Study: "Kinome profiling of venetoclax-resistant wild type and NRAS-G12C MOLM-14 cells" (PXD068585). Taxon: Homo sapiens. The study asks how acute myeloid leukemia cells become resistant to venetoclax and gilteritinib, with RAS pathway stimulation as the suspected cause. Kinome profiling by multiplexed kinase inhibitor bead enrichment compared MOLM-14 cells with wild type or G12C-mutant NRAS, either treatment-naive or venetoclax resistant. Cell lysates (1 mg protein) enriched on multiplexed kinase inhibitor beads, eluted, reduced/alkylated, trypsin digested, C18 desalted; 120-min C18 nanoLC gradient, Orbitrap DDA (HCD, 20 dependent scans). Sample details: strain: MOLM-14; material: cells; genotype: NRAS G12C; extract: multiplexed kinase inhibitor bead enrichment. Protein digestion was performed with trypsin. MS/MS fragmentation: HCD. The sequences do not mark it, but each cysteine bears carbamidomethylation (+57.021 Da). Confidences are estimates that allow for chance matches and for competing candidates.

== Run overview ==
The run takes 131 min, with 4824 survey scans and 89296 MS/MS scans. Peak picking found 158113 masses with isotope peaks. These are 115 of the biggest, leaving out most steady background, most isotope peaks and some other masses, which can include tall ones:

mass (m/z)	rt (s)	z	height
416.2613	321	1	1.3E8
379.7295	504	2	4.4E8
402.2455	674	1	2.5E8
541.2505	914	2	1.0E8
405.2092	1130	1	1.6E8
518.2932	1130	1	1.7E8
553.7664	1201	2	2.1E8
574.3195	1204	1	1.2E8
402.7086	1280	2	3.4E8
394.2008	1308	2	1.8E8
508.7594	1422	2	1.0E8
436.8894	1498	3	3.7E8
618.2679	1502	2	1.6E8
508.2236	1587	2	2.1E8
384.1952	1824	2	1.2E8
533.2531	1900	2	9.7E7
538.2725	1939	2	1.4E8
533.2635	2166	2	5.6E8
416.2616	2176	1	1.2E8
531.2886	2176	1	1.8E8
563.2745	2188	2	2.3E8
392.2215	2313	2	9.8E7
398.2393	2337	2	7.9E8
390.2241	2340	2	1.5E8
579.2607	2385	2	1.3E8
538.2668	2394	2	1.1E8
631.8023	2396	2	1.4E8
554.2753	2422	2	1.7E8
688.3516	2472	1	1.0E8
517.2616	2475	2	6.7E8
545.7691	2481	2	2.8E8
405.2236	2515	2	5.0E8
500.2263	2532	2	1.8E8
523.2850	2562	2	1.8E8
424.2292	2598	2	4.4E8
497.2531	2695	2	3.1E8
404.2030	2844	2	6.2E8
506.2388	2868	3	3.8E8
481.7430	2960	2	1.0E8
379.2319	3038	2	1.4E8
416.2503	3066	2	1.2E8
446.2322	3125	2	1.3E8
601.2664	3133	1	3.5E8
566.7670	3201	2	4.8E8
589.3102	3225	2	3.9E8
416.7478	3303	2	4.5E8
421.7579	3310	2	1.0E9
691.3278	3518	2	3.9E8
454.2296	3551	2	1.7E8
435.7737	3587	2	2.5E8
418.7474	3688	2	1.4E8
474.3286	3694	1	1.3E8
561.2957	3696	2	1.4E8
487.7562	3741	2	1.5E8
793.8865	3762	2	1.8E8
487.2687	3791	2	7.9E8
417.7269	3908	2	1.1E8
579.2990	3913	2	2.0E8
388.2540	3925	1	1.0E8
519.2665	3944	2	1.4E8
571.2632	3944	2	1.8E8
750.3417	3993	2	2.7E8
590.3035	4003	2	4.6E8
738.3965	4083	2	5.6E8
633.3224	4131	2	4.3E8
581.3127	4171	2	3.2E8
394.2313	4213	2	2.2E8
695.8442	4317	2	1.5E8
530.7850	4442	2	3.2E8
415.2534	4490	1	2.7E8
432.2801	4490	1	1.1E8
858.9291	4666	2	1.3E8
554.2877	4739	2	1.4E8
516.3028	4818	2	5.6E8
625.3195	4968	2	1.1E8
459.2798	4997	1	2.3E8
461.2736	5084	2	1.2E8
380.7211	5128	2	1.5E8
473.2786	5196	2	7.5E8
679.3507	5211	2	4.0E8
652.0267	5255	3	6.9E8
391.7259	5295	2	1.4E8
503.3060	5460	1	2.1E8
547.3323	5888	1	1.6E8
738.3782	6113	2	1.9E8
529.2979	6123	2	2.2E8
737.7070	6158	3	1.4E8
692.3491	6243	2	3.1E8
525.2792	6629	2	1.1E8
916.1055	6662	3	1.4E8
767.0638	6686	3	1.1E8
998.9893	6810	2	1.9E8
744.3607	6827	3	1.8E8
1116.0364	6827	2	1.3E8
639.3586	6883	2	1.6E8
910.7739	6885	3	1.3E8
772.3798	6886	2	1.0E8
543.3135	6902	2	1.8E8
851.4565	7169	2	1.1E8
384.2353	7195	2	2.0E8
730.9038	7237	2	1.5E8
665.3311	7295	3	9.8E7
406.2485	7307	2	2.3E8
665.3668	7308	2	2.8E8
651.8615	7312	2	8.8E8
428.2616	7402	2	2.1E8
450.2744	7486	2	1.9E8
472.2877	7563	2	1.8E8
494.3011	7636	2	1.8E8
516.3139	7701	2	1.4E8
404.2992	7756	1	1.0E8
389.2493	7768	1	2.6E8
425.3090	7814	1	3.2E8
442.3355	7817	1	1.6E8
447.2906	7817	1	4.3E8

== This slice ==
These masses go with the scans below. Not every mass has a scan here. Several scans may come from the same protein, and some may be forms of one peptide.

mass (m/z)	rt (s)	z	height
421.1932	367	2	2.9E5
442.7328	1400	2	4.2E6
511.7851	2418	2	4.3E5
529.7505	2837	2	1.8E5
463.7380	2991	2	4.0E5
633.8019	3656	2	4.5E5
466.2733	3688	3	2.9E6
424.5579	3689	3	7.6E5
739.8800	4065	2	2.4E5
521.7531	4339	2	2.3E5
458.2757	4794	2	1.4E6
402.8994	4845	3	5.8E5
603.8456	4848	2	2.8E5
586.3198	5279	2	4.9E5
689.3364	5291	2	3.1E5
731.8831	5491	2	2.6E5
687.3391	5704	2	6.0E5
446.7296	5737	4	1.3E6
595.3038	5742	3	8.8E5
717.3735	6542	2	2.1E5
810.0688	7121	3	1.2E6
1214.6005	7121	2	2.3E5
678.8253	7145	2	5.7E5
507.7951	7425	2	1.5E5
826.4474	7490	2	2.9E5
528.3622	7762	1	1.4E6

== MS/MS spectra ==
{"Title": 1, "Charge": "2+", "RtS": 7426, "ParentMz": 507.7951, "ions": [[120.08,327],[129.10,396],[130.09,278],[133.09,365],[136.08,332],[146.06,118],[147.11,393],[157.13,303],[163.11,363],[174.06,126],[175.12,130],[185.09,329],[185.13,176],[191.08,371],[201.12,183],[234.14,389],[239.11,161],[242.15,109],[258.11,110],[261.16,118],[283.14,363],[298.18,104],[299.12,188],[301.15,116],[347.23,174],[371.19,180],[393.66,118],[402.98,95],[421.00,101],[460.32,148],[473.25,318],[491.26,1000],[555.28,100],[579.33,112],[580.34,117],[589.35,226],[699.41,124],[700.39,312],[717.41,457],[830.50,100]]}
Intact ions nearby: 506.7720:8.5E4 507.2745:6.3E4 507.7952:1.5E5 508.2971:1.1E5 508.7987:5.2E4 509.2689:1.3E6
Peaks accounted for: y1 (147.11), y2 (234.14), y3 (347.23), y4 (460.32), y5 (589.35), y6 (717.41), y7 (830.50), b2 (185.09), b3 (298.18), b5 (555.28), y1-H2O (129.10), y1-NH3 (130.09), y6-H2O (699.41), y6-NH3 (700.39), int(LQE) (371.19)
Peptide call: [Acetyl]-AALQELLSK - strong

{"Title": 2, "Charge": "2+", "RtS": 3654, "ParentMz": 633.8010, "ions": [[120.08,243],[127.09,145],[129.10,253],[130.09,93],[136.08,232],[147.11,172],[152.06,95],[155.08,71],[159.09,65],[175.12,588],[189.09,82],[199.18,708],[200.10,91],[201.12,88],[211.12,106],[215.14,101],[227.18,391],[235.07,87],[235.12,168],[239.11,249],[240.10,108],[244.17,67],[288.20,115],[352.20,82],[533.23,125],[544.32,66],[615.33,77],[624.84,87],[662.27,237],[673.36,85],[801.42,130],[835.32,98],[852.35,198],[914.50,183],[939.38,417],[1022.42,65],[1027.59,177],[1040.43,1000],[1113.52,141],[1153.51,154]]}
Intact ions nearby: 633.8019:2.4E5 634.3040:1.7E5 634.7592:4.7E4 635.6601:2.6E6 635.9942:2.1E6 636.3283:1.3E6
Peaks accounted for: y1 (175.12), y4 (533.23), y5 (662.27), y6 (852.35), y7 (939.38), y8 (1040.43), y9 (1153.51), b2 (227.18), y6-NH3 (835.32), y8-H2O (1022.42), a2 (199.18), int(TS) (189.09), int(LT) (215.14), imm. W (159.09)
Peptide call: ILTSW[Trp->Kynurenin]EENDR - strong

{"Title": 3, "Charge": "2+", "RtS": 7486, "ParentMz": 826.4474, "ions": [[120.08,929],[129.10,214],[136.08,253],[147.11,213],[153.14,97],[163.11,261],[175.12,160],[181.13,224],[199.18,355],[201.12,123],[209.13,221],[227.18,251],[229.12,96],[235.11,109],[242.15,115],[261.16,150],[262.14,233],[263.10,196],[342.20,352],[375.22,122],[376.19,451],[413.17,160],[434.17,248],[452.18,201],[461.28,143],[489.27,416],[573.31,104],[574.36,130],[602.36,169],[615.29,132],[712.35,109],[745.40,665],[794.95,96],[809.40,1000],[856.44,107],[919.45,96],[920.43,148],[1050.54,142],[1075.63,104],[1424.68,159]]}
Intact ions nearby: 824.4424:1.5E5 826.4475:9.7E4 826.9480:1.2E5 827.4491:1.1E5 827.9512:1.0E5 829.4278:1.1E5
Peaks accounted for: y5 (615.29), y6 (712.35), y7 (809.40), y9 (1050.54), b2 (227.18), b3 (342.20), b4 (489.27), b5 (602.36), y7-CH4SO (745.40), y8-NH3 (920.43), a2 (199.18), a4 (461.28), a5 (574.36), int(LD-CO) (201.12), int(LD) (229.12), int(DF-CO) (235.11), int(LQ) (242.15), int(FL) (261.16), int(DF) (263.10), int(LDF) (376.19), int(PPHLQ) (573.31), imm. F (120.08)
Peptide call: LLDFLLQPPHLQAM[Oxidation] - moderate / LLDFLLQPPH[Oxidation]LQAM - very weak
The doubt is over which residue is modified.

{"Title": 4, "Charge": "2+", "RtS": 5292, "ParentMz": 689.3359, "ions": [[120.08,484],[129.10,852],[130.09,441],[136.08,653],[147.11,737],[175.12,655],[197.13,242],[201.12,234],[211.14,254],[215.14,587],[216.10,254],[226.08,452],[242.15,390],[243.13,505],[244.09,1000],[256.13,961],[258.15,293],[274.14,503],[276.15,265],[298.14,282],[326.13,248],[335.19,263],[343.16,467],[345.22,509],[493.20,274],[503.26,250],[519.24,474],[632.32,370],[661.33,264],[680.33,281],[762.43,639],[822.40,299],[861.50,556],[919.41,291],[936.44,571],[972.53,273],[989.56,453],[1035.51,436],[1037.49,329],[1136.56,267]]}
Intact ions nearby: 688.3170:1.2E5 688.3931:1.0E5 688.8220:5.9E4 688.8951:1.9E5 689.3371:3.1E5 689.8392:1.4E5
Peaks accounted for: y1 (147.11), y2 (276.15), y4 (519.24), y5 (632.32), y6 (822.40), y7 (936.44), y8 (1035.51), b2 (244.09), b3 (343.16), y1-H2O (129.10), y1-NH3 (130.09), y2-H2O (258.15), y7-NH3 (919.41), b2-H2O (226.08), b3-NH3 (326.13), a2 (216.10), precursor-H2O++ (680.33)
Peptide call: QDVVNW[Trp->Kynurenin]LNEEK - strong

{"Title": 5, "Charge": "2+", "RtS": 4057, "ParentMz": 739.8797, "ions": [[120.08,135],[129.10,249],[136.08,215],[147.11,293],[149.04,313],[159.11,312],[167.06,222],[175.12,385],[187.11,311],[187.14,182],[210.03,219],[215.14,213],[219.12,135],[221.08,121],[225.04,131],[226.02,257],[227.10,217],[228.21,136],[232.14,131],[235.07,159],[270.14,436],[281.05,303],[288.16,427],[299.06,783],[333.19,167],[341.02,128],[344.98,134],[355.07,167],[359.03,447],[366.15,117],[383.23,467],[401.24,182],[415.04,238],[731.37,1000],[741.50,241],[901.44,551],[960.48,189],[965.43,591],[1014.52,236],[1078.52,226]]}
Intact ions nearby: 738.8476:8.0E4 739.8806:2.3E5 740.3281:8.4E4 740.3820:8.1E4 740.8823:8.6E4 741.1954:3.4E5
Peaks accounted for: y1 (175.12), y2 (232.14), y7 (731.37), y9 (965.43), y10 (1078.52), b2 (187.11), b3 (288.16), b4 (401.24), y9-CH4SO (901.44), y10-CH4SO (1014.52), b3-H2O (270.14), b4-H2O (383.23), a2 (159.11)
Peptide call: SVTLISM[Oxidation]PATTEGR - very strong

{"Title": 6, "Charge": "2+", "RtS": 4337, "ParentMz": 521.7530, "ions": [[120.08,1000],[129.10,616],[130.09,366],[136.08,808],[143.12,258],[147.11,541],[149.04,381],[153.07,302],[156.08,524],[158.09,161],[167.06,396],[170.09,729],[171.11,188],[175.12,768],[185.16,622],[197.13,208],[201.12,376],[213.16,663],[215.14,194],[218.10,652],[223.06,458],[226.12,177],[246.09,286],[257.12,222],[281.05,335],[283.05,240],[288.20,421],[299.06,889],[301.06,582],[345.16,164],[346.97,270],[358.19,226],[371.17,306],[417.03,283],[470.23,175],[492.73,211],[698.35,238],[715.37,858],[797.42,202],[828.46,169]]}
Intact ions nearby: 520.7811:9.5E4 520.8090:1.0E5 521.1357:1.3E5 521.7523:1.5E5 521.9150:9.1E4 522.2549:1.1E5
Peaks accounted for: y1 (156.08), y2 (257.12), y3 (371.17), y4 (470.23), y6 (698.35), y7 (797.42), b2 (246.09), b3 (345.16), a2 (218.10)
Peptide call: NMVDLVNTH - very strong

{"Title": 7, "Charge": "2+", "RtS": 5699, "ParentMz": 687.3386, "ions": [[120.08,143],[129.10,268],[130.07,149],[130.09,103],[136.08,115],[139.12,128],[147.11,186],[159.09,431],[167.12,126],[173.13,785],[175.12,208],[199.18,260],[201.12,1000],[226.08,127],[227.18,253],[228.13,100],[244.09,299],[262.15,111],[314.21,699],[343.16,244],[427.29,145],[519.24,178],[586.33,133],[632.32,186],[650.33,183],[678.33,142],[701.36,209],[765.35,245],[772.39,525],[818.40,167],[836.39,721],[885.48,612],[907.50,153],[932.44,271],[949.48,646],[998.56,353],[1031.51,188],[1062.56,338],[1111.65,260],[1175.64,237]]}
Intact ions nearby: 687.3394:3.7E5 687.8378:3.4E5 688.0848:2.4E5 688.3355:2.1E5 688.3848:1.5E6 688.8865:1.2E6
Compared with scan 4, this peptide measures about 3.99 Da lighter. The peaks in common include that scan's b2, b3, y1, y4 and y5. Moved by the same mass: that scan's y6 to 818.40, y7 to 932.44, y8 to 1031.51.
Peaks accounted for: y1 (147.11), y4 (519.24), y5 (632.32), y6 (818.40), y7 (932.44), y8 (1031.51), b2 (244.09), b3 (343.16), y1-H2O (129.10), y1-NH3 (130.09), b2-H2O (226.08), precursor-H2O++ (678.33), imm. W (159.09)
Peptide call: QDVVNWLNEEK - very strong

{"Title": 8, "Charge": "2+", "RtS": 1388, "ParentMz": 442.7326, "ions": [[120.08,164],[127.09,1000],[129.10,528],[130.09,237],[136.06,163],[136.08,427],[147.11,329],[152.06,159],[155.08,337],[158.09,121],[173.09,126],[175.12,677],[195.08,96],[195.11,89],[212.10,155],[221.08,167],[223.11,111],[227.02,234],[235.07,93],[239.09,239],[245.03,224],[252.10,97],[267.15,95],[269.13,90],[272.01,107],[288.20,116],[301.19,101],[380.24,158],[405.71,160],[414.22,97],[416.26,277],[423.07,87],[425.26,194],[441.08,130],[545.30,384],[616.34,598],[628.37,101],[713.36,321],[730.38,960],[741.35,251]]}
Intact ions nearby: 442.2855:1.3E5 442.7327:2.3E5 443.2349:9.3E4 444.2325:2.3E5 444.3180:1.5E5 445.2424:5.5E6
Peaks accounted for: y1 (175.12), y2 (288.20), y3 (416.26), y4 (545.30), y5 (616.34), y6 (730.38), y7++ (414.22), b2 (155.08), b3 (269.13), y1-NH3 (158.09), y6-NH3 (713.36), y7-NH3++ (405.71), b3-NH3 (252.10), a2 (127.09), int(PN) (212.10)
Peptide call: GPNAEQLR - very strong

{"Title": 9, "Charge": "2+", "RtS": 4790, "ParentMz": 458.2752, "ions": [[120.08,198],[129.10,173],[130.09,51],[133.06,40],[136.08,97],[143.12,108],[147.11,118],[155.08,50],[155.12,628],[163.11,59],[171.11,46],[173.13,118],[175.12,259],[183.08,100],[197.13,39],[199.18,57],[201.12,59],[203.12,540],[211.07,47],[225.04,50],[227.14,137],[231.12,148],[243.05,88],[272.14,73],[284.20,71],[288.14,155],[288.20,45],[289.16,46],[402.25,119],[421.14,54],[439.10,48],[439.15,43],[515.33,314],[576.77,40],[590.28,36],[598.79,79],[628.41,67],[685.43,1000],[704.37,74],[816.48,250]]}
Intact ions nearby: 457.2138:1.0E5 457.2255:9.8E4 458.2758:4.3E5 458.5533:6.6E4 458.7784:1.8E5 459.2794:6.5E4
Peaks accounted for: y1 (175.12), y2 (289.16), y3 (402.25), y4 (515.33), y5 (628.41), y6 (685.43), y7 (816.48), b2 (231.12), b3 (288.14), y2-NH3 (272.14), a2 (203.12), int(GI-CO) (143.12), int(GI) (171.11), int(GIL) (284.20)
Peptide call: VMGILINR - very strong

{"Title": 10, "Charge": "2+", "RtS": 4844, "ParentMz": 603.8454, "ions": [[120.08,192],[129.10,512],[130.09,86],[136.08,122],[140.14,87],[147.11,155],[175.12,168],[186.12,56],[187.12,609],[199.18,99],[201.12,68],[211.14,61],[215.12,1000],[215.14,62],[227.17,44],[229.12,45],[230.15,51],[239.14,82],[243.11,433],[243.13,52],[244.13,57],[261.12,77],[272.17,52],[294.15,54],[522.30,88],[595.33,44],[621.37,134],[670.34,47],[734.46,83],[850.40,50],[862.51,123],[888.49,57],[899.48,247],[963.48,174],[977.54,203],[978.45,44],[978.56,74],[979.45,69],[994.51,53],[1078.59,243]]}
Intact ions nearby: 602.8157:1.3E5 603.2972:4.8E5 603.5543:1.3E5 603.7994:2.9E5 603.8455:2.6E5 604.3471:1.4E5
Peaks accounted for: y1 (175.12), y4 (522.30), y5 (621.37), y6 (734.46), y7 (862.51), y8 (977.54), y9 (1078.59), b2 (230.15), precursor-NH3++ (595.33), imm. F (120.08)
Peptide call: KTDQLVSFLR - very strong

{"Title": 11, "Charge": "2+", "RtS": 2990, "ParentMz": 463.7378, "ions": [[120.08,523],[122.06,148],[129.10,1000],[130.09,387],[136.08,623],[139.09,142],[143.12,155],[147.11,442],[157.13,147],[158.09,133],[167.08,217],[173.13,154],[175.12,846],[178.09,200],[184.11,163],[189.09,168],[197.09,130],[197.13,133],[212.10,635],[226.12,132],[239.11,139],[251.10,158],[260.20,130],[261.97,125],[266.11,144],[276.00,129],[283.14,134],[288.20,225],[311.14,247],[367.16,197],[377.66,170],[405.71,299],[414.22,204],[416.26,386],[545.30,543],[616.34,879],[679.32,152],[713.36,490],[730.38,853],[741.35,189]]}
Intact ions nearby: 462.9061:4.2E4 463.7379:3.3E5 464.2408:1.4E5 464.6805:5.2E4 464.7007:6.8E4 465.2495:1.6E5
Relative to scan 8, this peptide measures about 42.01 Da heavier. The peaks in common include that scan's y1, y2, y3, y4, y5, y6 and y7++. Shifted by that mass: scan 8's b2 to 197.09, b3 to 311.14.
Peaks accounted for: y1 (175.12), y2 (288.20), y3 (416.26), y4 (545.30), y5 (616.34), y6 (730.38), y7++ (414.22), b2 (197.09), b3 (311.14), y1-NH3 (158.09), y6-NH3 (713.36), y7-NH3++ (405.71), a3 (283.14), int(PN-CO) (184.11), int(PN) (212.10)
Peptide call: [Acetyl]-GPNAEQLR - strong

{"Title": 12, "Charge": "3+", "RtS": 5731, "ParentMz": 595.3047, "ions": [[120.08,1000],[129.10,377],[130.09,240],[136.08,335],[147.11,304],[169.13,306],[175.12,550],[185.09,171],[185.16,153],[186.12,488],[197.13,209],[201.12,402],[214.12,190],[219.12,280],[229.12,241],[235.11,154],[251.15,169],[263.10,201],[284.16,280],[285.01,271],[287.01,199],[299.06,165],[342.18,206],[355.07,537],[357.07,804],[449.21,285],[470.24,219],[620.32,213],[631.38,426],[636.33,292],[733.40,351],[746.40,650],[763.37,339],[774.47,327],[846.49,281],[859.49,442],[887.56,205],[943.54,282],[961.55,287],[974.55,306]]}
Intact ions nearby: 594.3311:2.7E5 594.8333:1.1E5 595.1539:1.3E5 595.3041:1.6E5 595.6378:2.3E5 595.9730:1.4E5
Peaks accounted for: y1 (175.12), y5 (631.38), y7 (859.49), y11++ (636.33), y12+++ (470.24), b2 (263.10), a2 (235.11), imm. F (120.08)
Peptide call: FDLHTSSHLDTLLER - strong
Probable co-eluting peptide: NVQILNMVTR (2+), giving b2 (214.12), b3 (342.18), y5 (620.32), y6 (733.40), y7 (846.49), y8 (974.55)

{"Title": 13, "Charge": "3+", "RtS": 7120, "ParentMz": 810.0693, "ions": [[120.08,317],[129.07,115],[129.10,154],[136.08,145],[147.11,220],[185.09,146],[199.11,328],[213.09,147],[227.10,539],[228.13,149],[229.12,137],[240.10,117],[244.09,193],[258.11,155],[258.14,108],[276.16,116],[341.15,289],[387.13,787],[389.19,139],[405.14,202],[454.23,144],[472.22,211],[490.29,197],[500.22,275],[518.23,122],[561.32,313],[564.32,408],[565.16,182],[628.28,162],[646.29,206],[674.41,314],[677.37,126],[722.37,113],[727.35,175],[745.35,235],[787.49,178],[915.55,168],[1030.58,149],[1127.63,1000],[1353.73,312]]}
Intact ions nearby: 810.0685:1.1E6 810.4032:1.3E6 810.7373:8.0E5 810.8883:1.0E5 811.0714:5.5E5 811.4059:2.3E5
Peaks accounted for: y1 (147.11), y2 (276.16), y4 (490.29), y5 (561.32), y6 (674.41), y7 (787.49), y8 (915.55), y9 (1030.58), y10 (1127.63), y10++ (564.32), y12 (1353.73), y12++ (677.37), b2 (258.11), b3 (405.14), b4 (518.23), b5 (646.29), b6 (745.35), y1-H2O (129.10), y2-H2O (258.14), b2-H2O (240.10), b3-CH4SO (341.15), b3-H2O (387.13), b4-CH4SO (454.23), b4-H2O (500.22), b5-H2O (628.28), b6-H2O (727.35), int(SP) (185.09), int(PE-CO) (199.11), int(PD) (213.09), int(PE) (227.10), int(QV) (228.13), int(QD) (244.09), int(QM[Oxidation]I) (389.19)
Peptide call: EQM[Oxidation]IQVQDSPEPDQLLATLEK - very strong

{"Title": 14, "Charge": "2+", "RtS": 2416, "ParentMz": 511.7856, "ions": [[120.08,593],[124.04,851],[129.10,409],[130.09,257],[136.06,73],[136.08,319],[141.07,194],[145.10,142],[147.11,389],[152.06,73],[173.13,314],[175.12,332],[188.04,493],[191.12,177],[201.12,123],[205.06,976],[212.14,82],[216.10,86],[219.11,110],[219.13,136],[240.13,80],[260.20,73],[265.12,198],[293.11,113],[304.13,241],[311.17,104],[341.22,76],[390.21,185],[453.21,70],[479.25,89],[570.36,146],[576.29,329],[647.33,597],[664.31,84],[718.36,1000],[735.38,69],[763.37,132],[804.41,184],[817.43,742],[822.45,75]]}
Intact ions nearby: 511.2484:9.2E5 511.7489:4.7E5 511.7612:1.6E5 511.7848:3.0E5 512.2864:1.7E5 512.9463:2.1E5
Peaks accounted for: y1 (147.11), y2 (260.20), y5 (570.36), y7 (822.45), b2 (201.12), b4 (453.21), b6 (664.31), b7 (763.37), y1-H2O (129.10), y1-NH3 (130.09), a2 (173.13), a7 (735.38)
Peptide call: SLDHPNVLK - very strong
Probable co-eluting peptide: GM[Oxidation]VAAWSQR (2+), giving y1 (175.12), b2 (205.06), b3 (304.13), y3 (390.21), y4 (576.29), y5 (647.33), y6 (718.36), y7 (817.43)

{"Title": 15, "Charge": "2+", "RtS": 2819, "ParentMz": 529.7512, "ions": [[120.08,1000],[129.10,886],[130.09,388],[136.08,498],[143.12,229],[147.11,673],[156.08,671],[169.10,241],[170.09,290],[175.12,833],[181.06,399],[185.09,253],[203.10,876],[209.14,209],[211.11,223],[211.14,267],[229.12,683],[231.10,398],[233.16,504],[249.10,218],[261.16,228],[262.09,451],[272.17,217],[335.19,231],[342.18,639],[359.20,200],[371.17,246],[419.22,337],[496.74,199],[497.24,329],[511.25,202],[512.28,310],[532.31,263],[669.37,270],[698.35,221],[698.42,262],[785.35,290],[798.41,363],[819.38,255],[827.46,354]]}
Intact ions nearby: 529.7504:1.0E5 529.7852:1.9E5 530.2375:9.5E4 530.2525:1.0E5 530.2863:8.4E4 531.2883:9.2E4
Against scan 6, the neutral mass is about 16.00 Da heavier. The peaks in common include scan 6's y1, y3 and y6. Moved by the same mass: that scan's b2 to 262.09.
Peaks accounted for: y1 (156.08), y3 (371.17), y6 (698.35), b2 (262.09), b7-NH3 (785.35)
Peptide call: NM[Oxidation]VDLVNTH - weak

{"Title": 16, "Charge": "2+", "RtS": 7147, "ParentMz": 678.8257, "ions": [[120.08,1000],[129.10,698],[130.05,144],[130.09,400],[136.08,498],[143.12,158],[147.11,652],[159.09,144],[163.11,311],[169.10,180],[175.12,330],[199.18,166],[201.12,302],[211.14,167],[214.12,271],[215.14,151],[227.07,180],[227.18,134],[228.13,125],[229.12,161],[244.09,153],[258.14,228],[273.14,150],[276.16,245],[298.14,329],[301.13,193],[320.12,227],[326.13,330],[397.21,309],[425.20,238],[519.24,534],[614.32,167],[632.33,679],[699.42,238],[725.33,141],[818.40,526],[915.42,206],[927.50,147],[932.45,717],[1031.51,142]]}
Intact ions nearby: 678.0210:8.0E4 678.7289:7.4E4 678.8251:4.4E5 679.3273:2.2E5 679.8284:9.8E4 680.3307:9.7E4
Compared with scan 7, this peptide measures about 17.03 Da lighter. The peaks in common include that scan's y1, y4, y5, y6, y7 and y8. Moved by the same mass: scan 7's b2 to 227.07, b3 to 326.13.
Peaks accounted for: y1 (147.11), y2 (276.16), y4 (519.24), y5 (632.33), y6 (818.40), y7 (932.45), y8 (1031.51), b2 (227.07), b3 (326.13), b4 (425.20), b6 (725.33), y1-H2O (129.10), y1-NH3 (130.09), y2-H2O (258.14), y7-NH3 (915.42), a3 (298.14), a4 (397.21), int(VN) (214.12), int(LN) (228.13), int(NE) (244.09), int(NW-CO) (273.14), int(NW) (301.13), imm. W (159.09)
Peptide call: [Gln->pyro-Glu]-QDVVNWLNEEK - very strong

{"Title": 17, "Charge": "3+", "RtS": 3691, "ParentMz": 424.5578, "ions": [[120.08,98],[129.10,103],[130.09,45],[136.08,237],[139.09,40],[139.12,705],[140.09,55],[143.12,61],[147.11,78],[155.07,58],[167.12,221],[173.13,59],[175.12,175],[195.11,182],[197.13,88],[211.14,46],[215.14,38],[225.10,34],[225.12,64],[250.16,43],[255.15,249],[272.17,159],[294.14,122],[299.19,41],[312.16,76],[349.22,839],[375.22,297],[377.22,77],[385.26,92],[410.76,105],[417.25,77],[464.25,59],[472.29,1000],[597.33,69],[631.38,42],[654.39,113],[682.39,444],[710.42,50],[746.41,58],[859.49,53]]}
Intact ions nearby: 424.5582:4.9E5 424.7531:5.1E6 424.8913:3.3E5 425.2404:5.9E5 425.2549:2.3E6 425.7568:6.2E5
Relative to scan 12, the neutral mass is about 512.24 Da lighter. Shared peaks include that scan's y1, y5 and y7.
Peaks accounted for: y1 (175.12), y3 (417.25), y5 (631.38), y6 (746.41), y7 (859.49)
Peptide call: TSSHLDTLLER - strong

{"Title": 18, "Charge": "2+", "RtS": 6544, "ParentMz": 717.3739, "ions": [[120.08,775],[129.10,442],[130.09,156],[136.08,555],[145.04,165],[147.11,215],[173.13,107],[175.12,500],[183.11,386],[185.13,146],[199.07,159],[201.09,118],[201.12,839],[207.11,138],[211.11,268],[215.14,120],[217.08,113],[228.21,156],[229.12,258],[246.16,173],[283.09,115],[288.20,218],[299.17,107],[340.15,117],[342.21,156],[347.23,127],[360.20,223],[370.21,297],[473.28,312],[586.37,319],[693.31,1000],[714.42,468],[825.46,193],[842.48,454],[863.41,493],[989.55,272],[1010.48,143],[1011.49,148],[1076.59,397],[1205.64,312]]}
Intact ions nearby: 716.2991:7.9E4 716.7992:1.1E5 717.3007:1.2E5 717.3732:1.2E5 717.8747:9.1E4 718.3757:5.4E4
Peaks accounted for: y1 (175.12), y2 (246.16), y3 (360.20), y4 (473.28), y5 (586.37), y6 (714.42), y7 (842.48), y8 (989.55), y9 (1076.59), y10 (1205.64), b2 (229.12), y7-NH3 (825.46), b2-H2O (211.11), b3-H2O (340.15), a2 (201.12), int(ES-H2O) (199.07), int(ES) (217.08), int(LNA) (299.17), int(QQL) (370.21), imm. F (120.08)
Peptide call: EVESFQQLLNAR - very strong

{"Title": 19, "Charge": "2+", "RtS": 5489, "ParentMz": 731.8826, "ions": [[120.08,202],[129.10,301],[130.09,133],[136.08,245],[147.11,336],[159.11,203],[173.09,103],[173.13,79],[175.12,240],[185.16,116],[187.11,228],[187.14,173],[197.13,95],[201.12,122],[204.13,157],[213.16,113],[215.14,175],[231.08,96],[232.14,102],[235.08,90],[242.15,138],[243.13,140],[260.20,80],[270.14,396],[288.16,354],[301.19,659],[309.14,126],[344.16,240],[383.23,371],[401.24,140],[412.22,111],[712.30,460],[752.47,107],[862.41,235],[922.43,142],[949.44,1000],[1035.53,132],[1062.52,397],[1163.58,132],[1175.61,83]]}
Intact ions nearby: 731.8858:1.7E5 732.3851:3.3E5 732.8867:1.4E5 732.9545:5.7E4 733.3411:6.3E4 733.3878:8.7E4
Compared with scan 5, the neutral mass is about 15.99 Da lighter. Shared peaks include scan 5's b2, b3, b4, y1 and y2. Moved by the same mass: scan 5's y9 to 949.44, y10 to 1062.52.
Peaks accounted for: y1 (175.12), y2 (232.14), y8 (862.41), y9 (949.44), y10 (1062.52), y11 (1175.61), b2 (187.11), b3 (288.16), b4 (401.24), b3-H2O (270.14), b4-H2O (383.23), a2 (159.11), int(AT) (173.09), int(VT-CO) (173.13), int(TL-CO) (187.14), int(TL-H2O) (197.13), int(VT) (201.12), int(TL) (215.14)
Peptide call: SVTLISMPATTEGR - very strong

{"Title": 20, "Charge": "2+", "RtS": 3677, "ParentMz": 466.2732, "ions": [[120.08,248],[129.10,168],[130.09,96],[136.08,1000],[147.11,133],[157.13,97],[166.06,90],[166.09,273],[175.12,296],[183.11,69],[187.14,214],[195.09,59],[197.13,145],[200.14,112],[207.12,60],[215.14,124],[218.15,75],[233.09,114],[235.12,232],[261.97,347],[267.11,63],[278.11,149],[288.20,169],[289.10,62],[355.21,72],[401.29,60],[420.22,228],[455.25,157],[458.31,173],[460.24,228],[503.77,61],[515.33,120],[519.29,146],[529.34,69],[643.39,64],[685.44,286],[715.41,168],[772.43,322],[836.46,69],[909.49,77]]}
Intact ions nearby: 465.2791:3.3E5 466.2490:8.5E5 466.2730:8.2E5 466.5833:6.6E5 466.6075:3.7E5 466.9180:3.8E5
Relative to scan 9, this peptide measures about 16.00 Da heavier. Shared peaks include scan 9's y1, y4 and y6.
Peaks accounted for: y1 (175.12), y4 (515.33), y6 (685.44), b6 (643.39), b2-CH4SO (183.11)
Peptide call: VM[Oxidation]GILINR - strong
Probable co-eluting peptide: YNIPHGPVVGSTR (3+), giving b2 (278.11), y4 (420.22), y5 (519.29), y7 (715.41), y8 (772.43), y9 (909.49)

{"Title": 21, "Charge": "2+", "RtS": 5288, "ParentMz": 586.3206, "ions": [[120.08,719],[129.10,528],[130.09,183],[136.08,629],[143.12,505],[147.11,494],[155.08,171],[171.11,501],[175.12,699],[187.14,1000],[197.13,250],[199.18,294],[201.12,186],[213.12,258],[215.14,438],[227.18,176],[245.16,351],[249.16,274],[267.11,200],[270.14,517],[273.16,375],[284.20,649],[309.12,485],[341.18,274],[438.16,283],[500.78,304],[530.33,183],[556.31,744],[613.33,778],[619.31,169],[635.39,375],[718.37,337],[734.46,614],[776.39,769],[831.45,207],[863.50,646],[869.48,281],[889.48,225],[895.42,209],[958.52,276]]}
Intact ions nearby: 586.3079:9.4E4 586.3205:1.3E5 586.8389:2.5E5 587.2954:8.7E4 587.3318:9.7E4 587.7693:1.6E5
Peaks accounted for: y1 (147.11), y5 (619.31), y6 (718.37), y7 (831.45), b2 (213.12), b3 (270.14), b4 (341.18), y1-H2O (129.10), y1-NH3 (130.09)
Peptide call: [Acetyl]-VAGALVQNTEK - very weak

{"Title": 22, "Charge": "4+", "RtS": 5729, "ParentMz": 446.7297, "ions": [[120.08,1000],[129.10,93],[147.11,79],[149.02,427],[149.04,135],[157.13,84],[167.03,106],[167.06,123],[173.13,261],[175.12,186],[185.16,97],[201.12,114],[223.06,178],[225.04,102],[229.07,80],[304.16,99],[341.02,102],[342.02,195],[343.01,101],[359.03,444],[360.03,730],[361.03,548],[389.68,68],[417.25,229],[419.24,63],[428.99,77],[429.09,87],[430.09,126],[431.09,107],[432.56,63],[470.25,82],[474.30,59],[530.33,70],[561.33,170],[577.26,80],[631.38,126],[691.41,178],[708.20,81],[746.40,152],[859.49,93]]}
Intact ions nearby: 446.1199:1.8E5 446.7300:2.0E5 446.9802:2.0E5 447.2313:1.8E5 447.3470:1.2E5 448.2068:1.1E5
Same neutral mass as scan 12, at another charge and at about the same time. The peaks in common include that scan's y1, y5, y7 and y12+++.
Peaks accounted for: y1 (175.12), y2 (304.16), y3 (417.25), y4 (530.33), y5 (631.38), y6 (746.40), y7 (859.49), y12+++ (470.25), b10++ (577.26), imm. F (120.08)
Peptide call: FDLHTSSHLDTLLER - very strong

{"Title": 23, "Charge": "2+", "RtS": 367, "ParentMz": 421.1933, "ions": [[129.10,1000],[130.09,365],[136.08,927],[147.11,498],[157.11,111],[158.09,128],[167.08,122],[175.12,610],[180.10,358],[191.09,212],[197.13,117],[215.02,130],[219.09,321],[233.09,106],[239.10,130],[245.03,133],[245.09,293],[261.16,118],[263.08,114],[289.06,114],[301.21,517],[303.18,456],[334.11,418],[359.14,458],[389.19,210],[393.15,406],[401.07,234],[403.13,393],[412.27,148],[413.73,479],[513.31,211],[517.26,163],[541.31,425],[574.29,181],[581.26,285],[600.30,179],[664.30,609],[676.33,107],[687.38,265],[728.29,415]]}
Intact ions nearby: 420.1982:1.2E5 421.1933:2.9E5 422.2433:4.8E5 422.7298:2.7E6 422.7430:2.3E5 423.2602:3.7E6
Peaks accounted for: y1 (147.11), y5 (581.26), y6 (728.29), y1-H2O (129.10), y1-NH3 (130.09), y5-CH4SO (517.26), y6-CH4SO (664.30), b2-CH4SO (197.13), precursor-CH4SO++ (389.19)
Peptide call: IM[Oxidation]EM[Oxidation]SAK - strong

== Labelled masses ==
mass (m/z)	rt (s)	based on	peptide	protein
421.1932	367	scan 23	IM[Oxidation]EM[Oxidation]SAK	ALDH9A1
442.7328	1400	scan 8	GPNAEQLR	PPP6R1
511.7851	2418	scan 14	SLDHPNVLK	LIMK2
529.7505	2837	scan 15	NM[Oxidation]VDLVNTH (uncertain)	PPP6R1, if the peptide is right
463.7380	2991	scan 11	[Acetyl]-GPNAEQLR	PPP6R1
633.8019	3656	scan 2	ILTSW[Trp->Kynurenin]EENDR	PPP6R1
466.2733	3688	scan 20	VM[Oxidation]GILINR	PPP6R1
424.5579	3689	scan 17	TSSHLDTLLER	PPP6R1
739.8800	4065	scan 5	SVTLISM[Oxidation]PATTEGR	LIMK2
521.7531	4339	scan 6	NMVDLVNTH	PPP6R1
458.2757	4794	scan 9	VMGILINR	PPP6R1
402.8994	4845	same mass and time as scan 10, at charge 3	KTDQLVSFLR	PPP6R1
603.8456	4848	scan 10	KTDQLVSFLR	PPP6R1
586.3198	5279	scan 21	[Acetyl]-VAGALVQNTEK (only a guess)	PPP6R1, if the peptide is right
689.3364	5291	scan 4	QDVVNW[Trp->Kynurenin]LNEEK	PPP6R1
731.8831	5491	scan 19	SVTLISMPATTEGR	LIMK2
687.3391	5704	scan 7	QDVVNWLNEEK	PPP6R1
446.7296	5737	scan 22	FDLHTSSHLDTLLER	PPP6R1
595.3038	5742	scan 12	FDLHTSSHLDTLLER	PPP6R1
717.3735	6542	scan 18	EVESFQQLLNAR	VPS52
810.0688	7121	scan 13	EQM[Oxidation]IQVQDSPEPDQLLATLEK	PPP6R1
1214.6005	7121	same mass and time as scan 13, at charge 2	EQM[Oxidation]IQVQDSPEPDQLLATLEK	PPP6R1
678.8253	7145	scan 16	[Gln->pyro-Glu]-QDVVNWLNEEK	PPP6R1
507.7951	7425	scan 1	[Acetyl]-AALQELLSK	RPS25
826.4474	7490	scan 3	LLDFLLQPPHLQAM[Oxidation] (site uncertain)	PPP6R1
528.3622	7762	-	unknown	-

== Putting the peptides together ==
- Scans 2, 3, 4, 6, 7, 8, 9, 10, 11, 12, 13, 16, 17, 20 and 22: 10 peptides of Serine/threonine-protein phosphatase 6 regulatory subunit 1 (PPP6R1, Q9UPN7). These scans cover residues 5-19, 44-57, 127-144, 180-190, 224-244, 443-452, 481-488 and 517-525 of its 881 residues. Scans 15 and 21 may belong here too.
- Scans 5, 14 and 19: 2 peptides of LIM domain kinase 2 (LIMK2, P53671). These scans cover residues 149-162 and 382-390 of its 638 residues.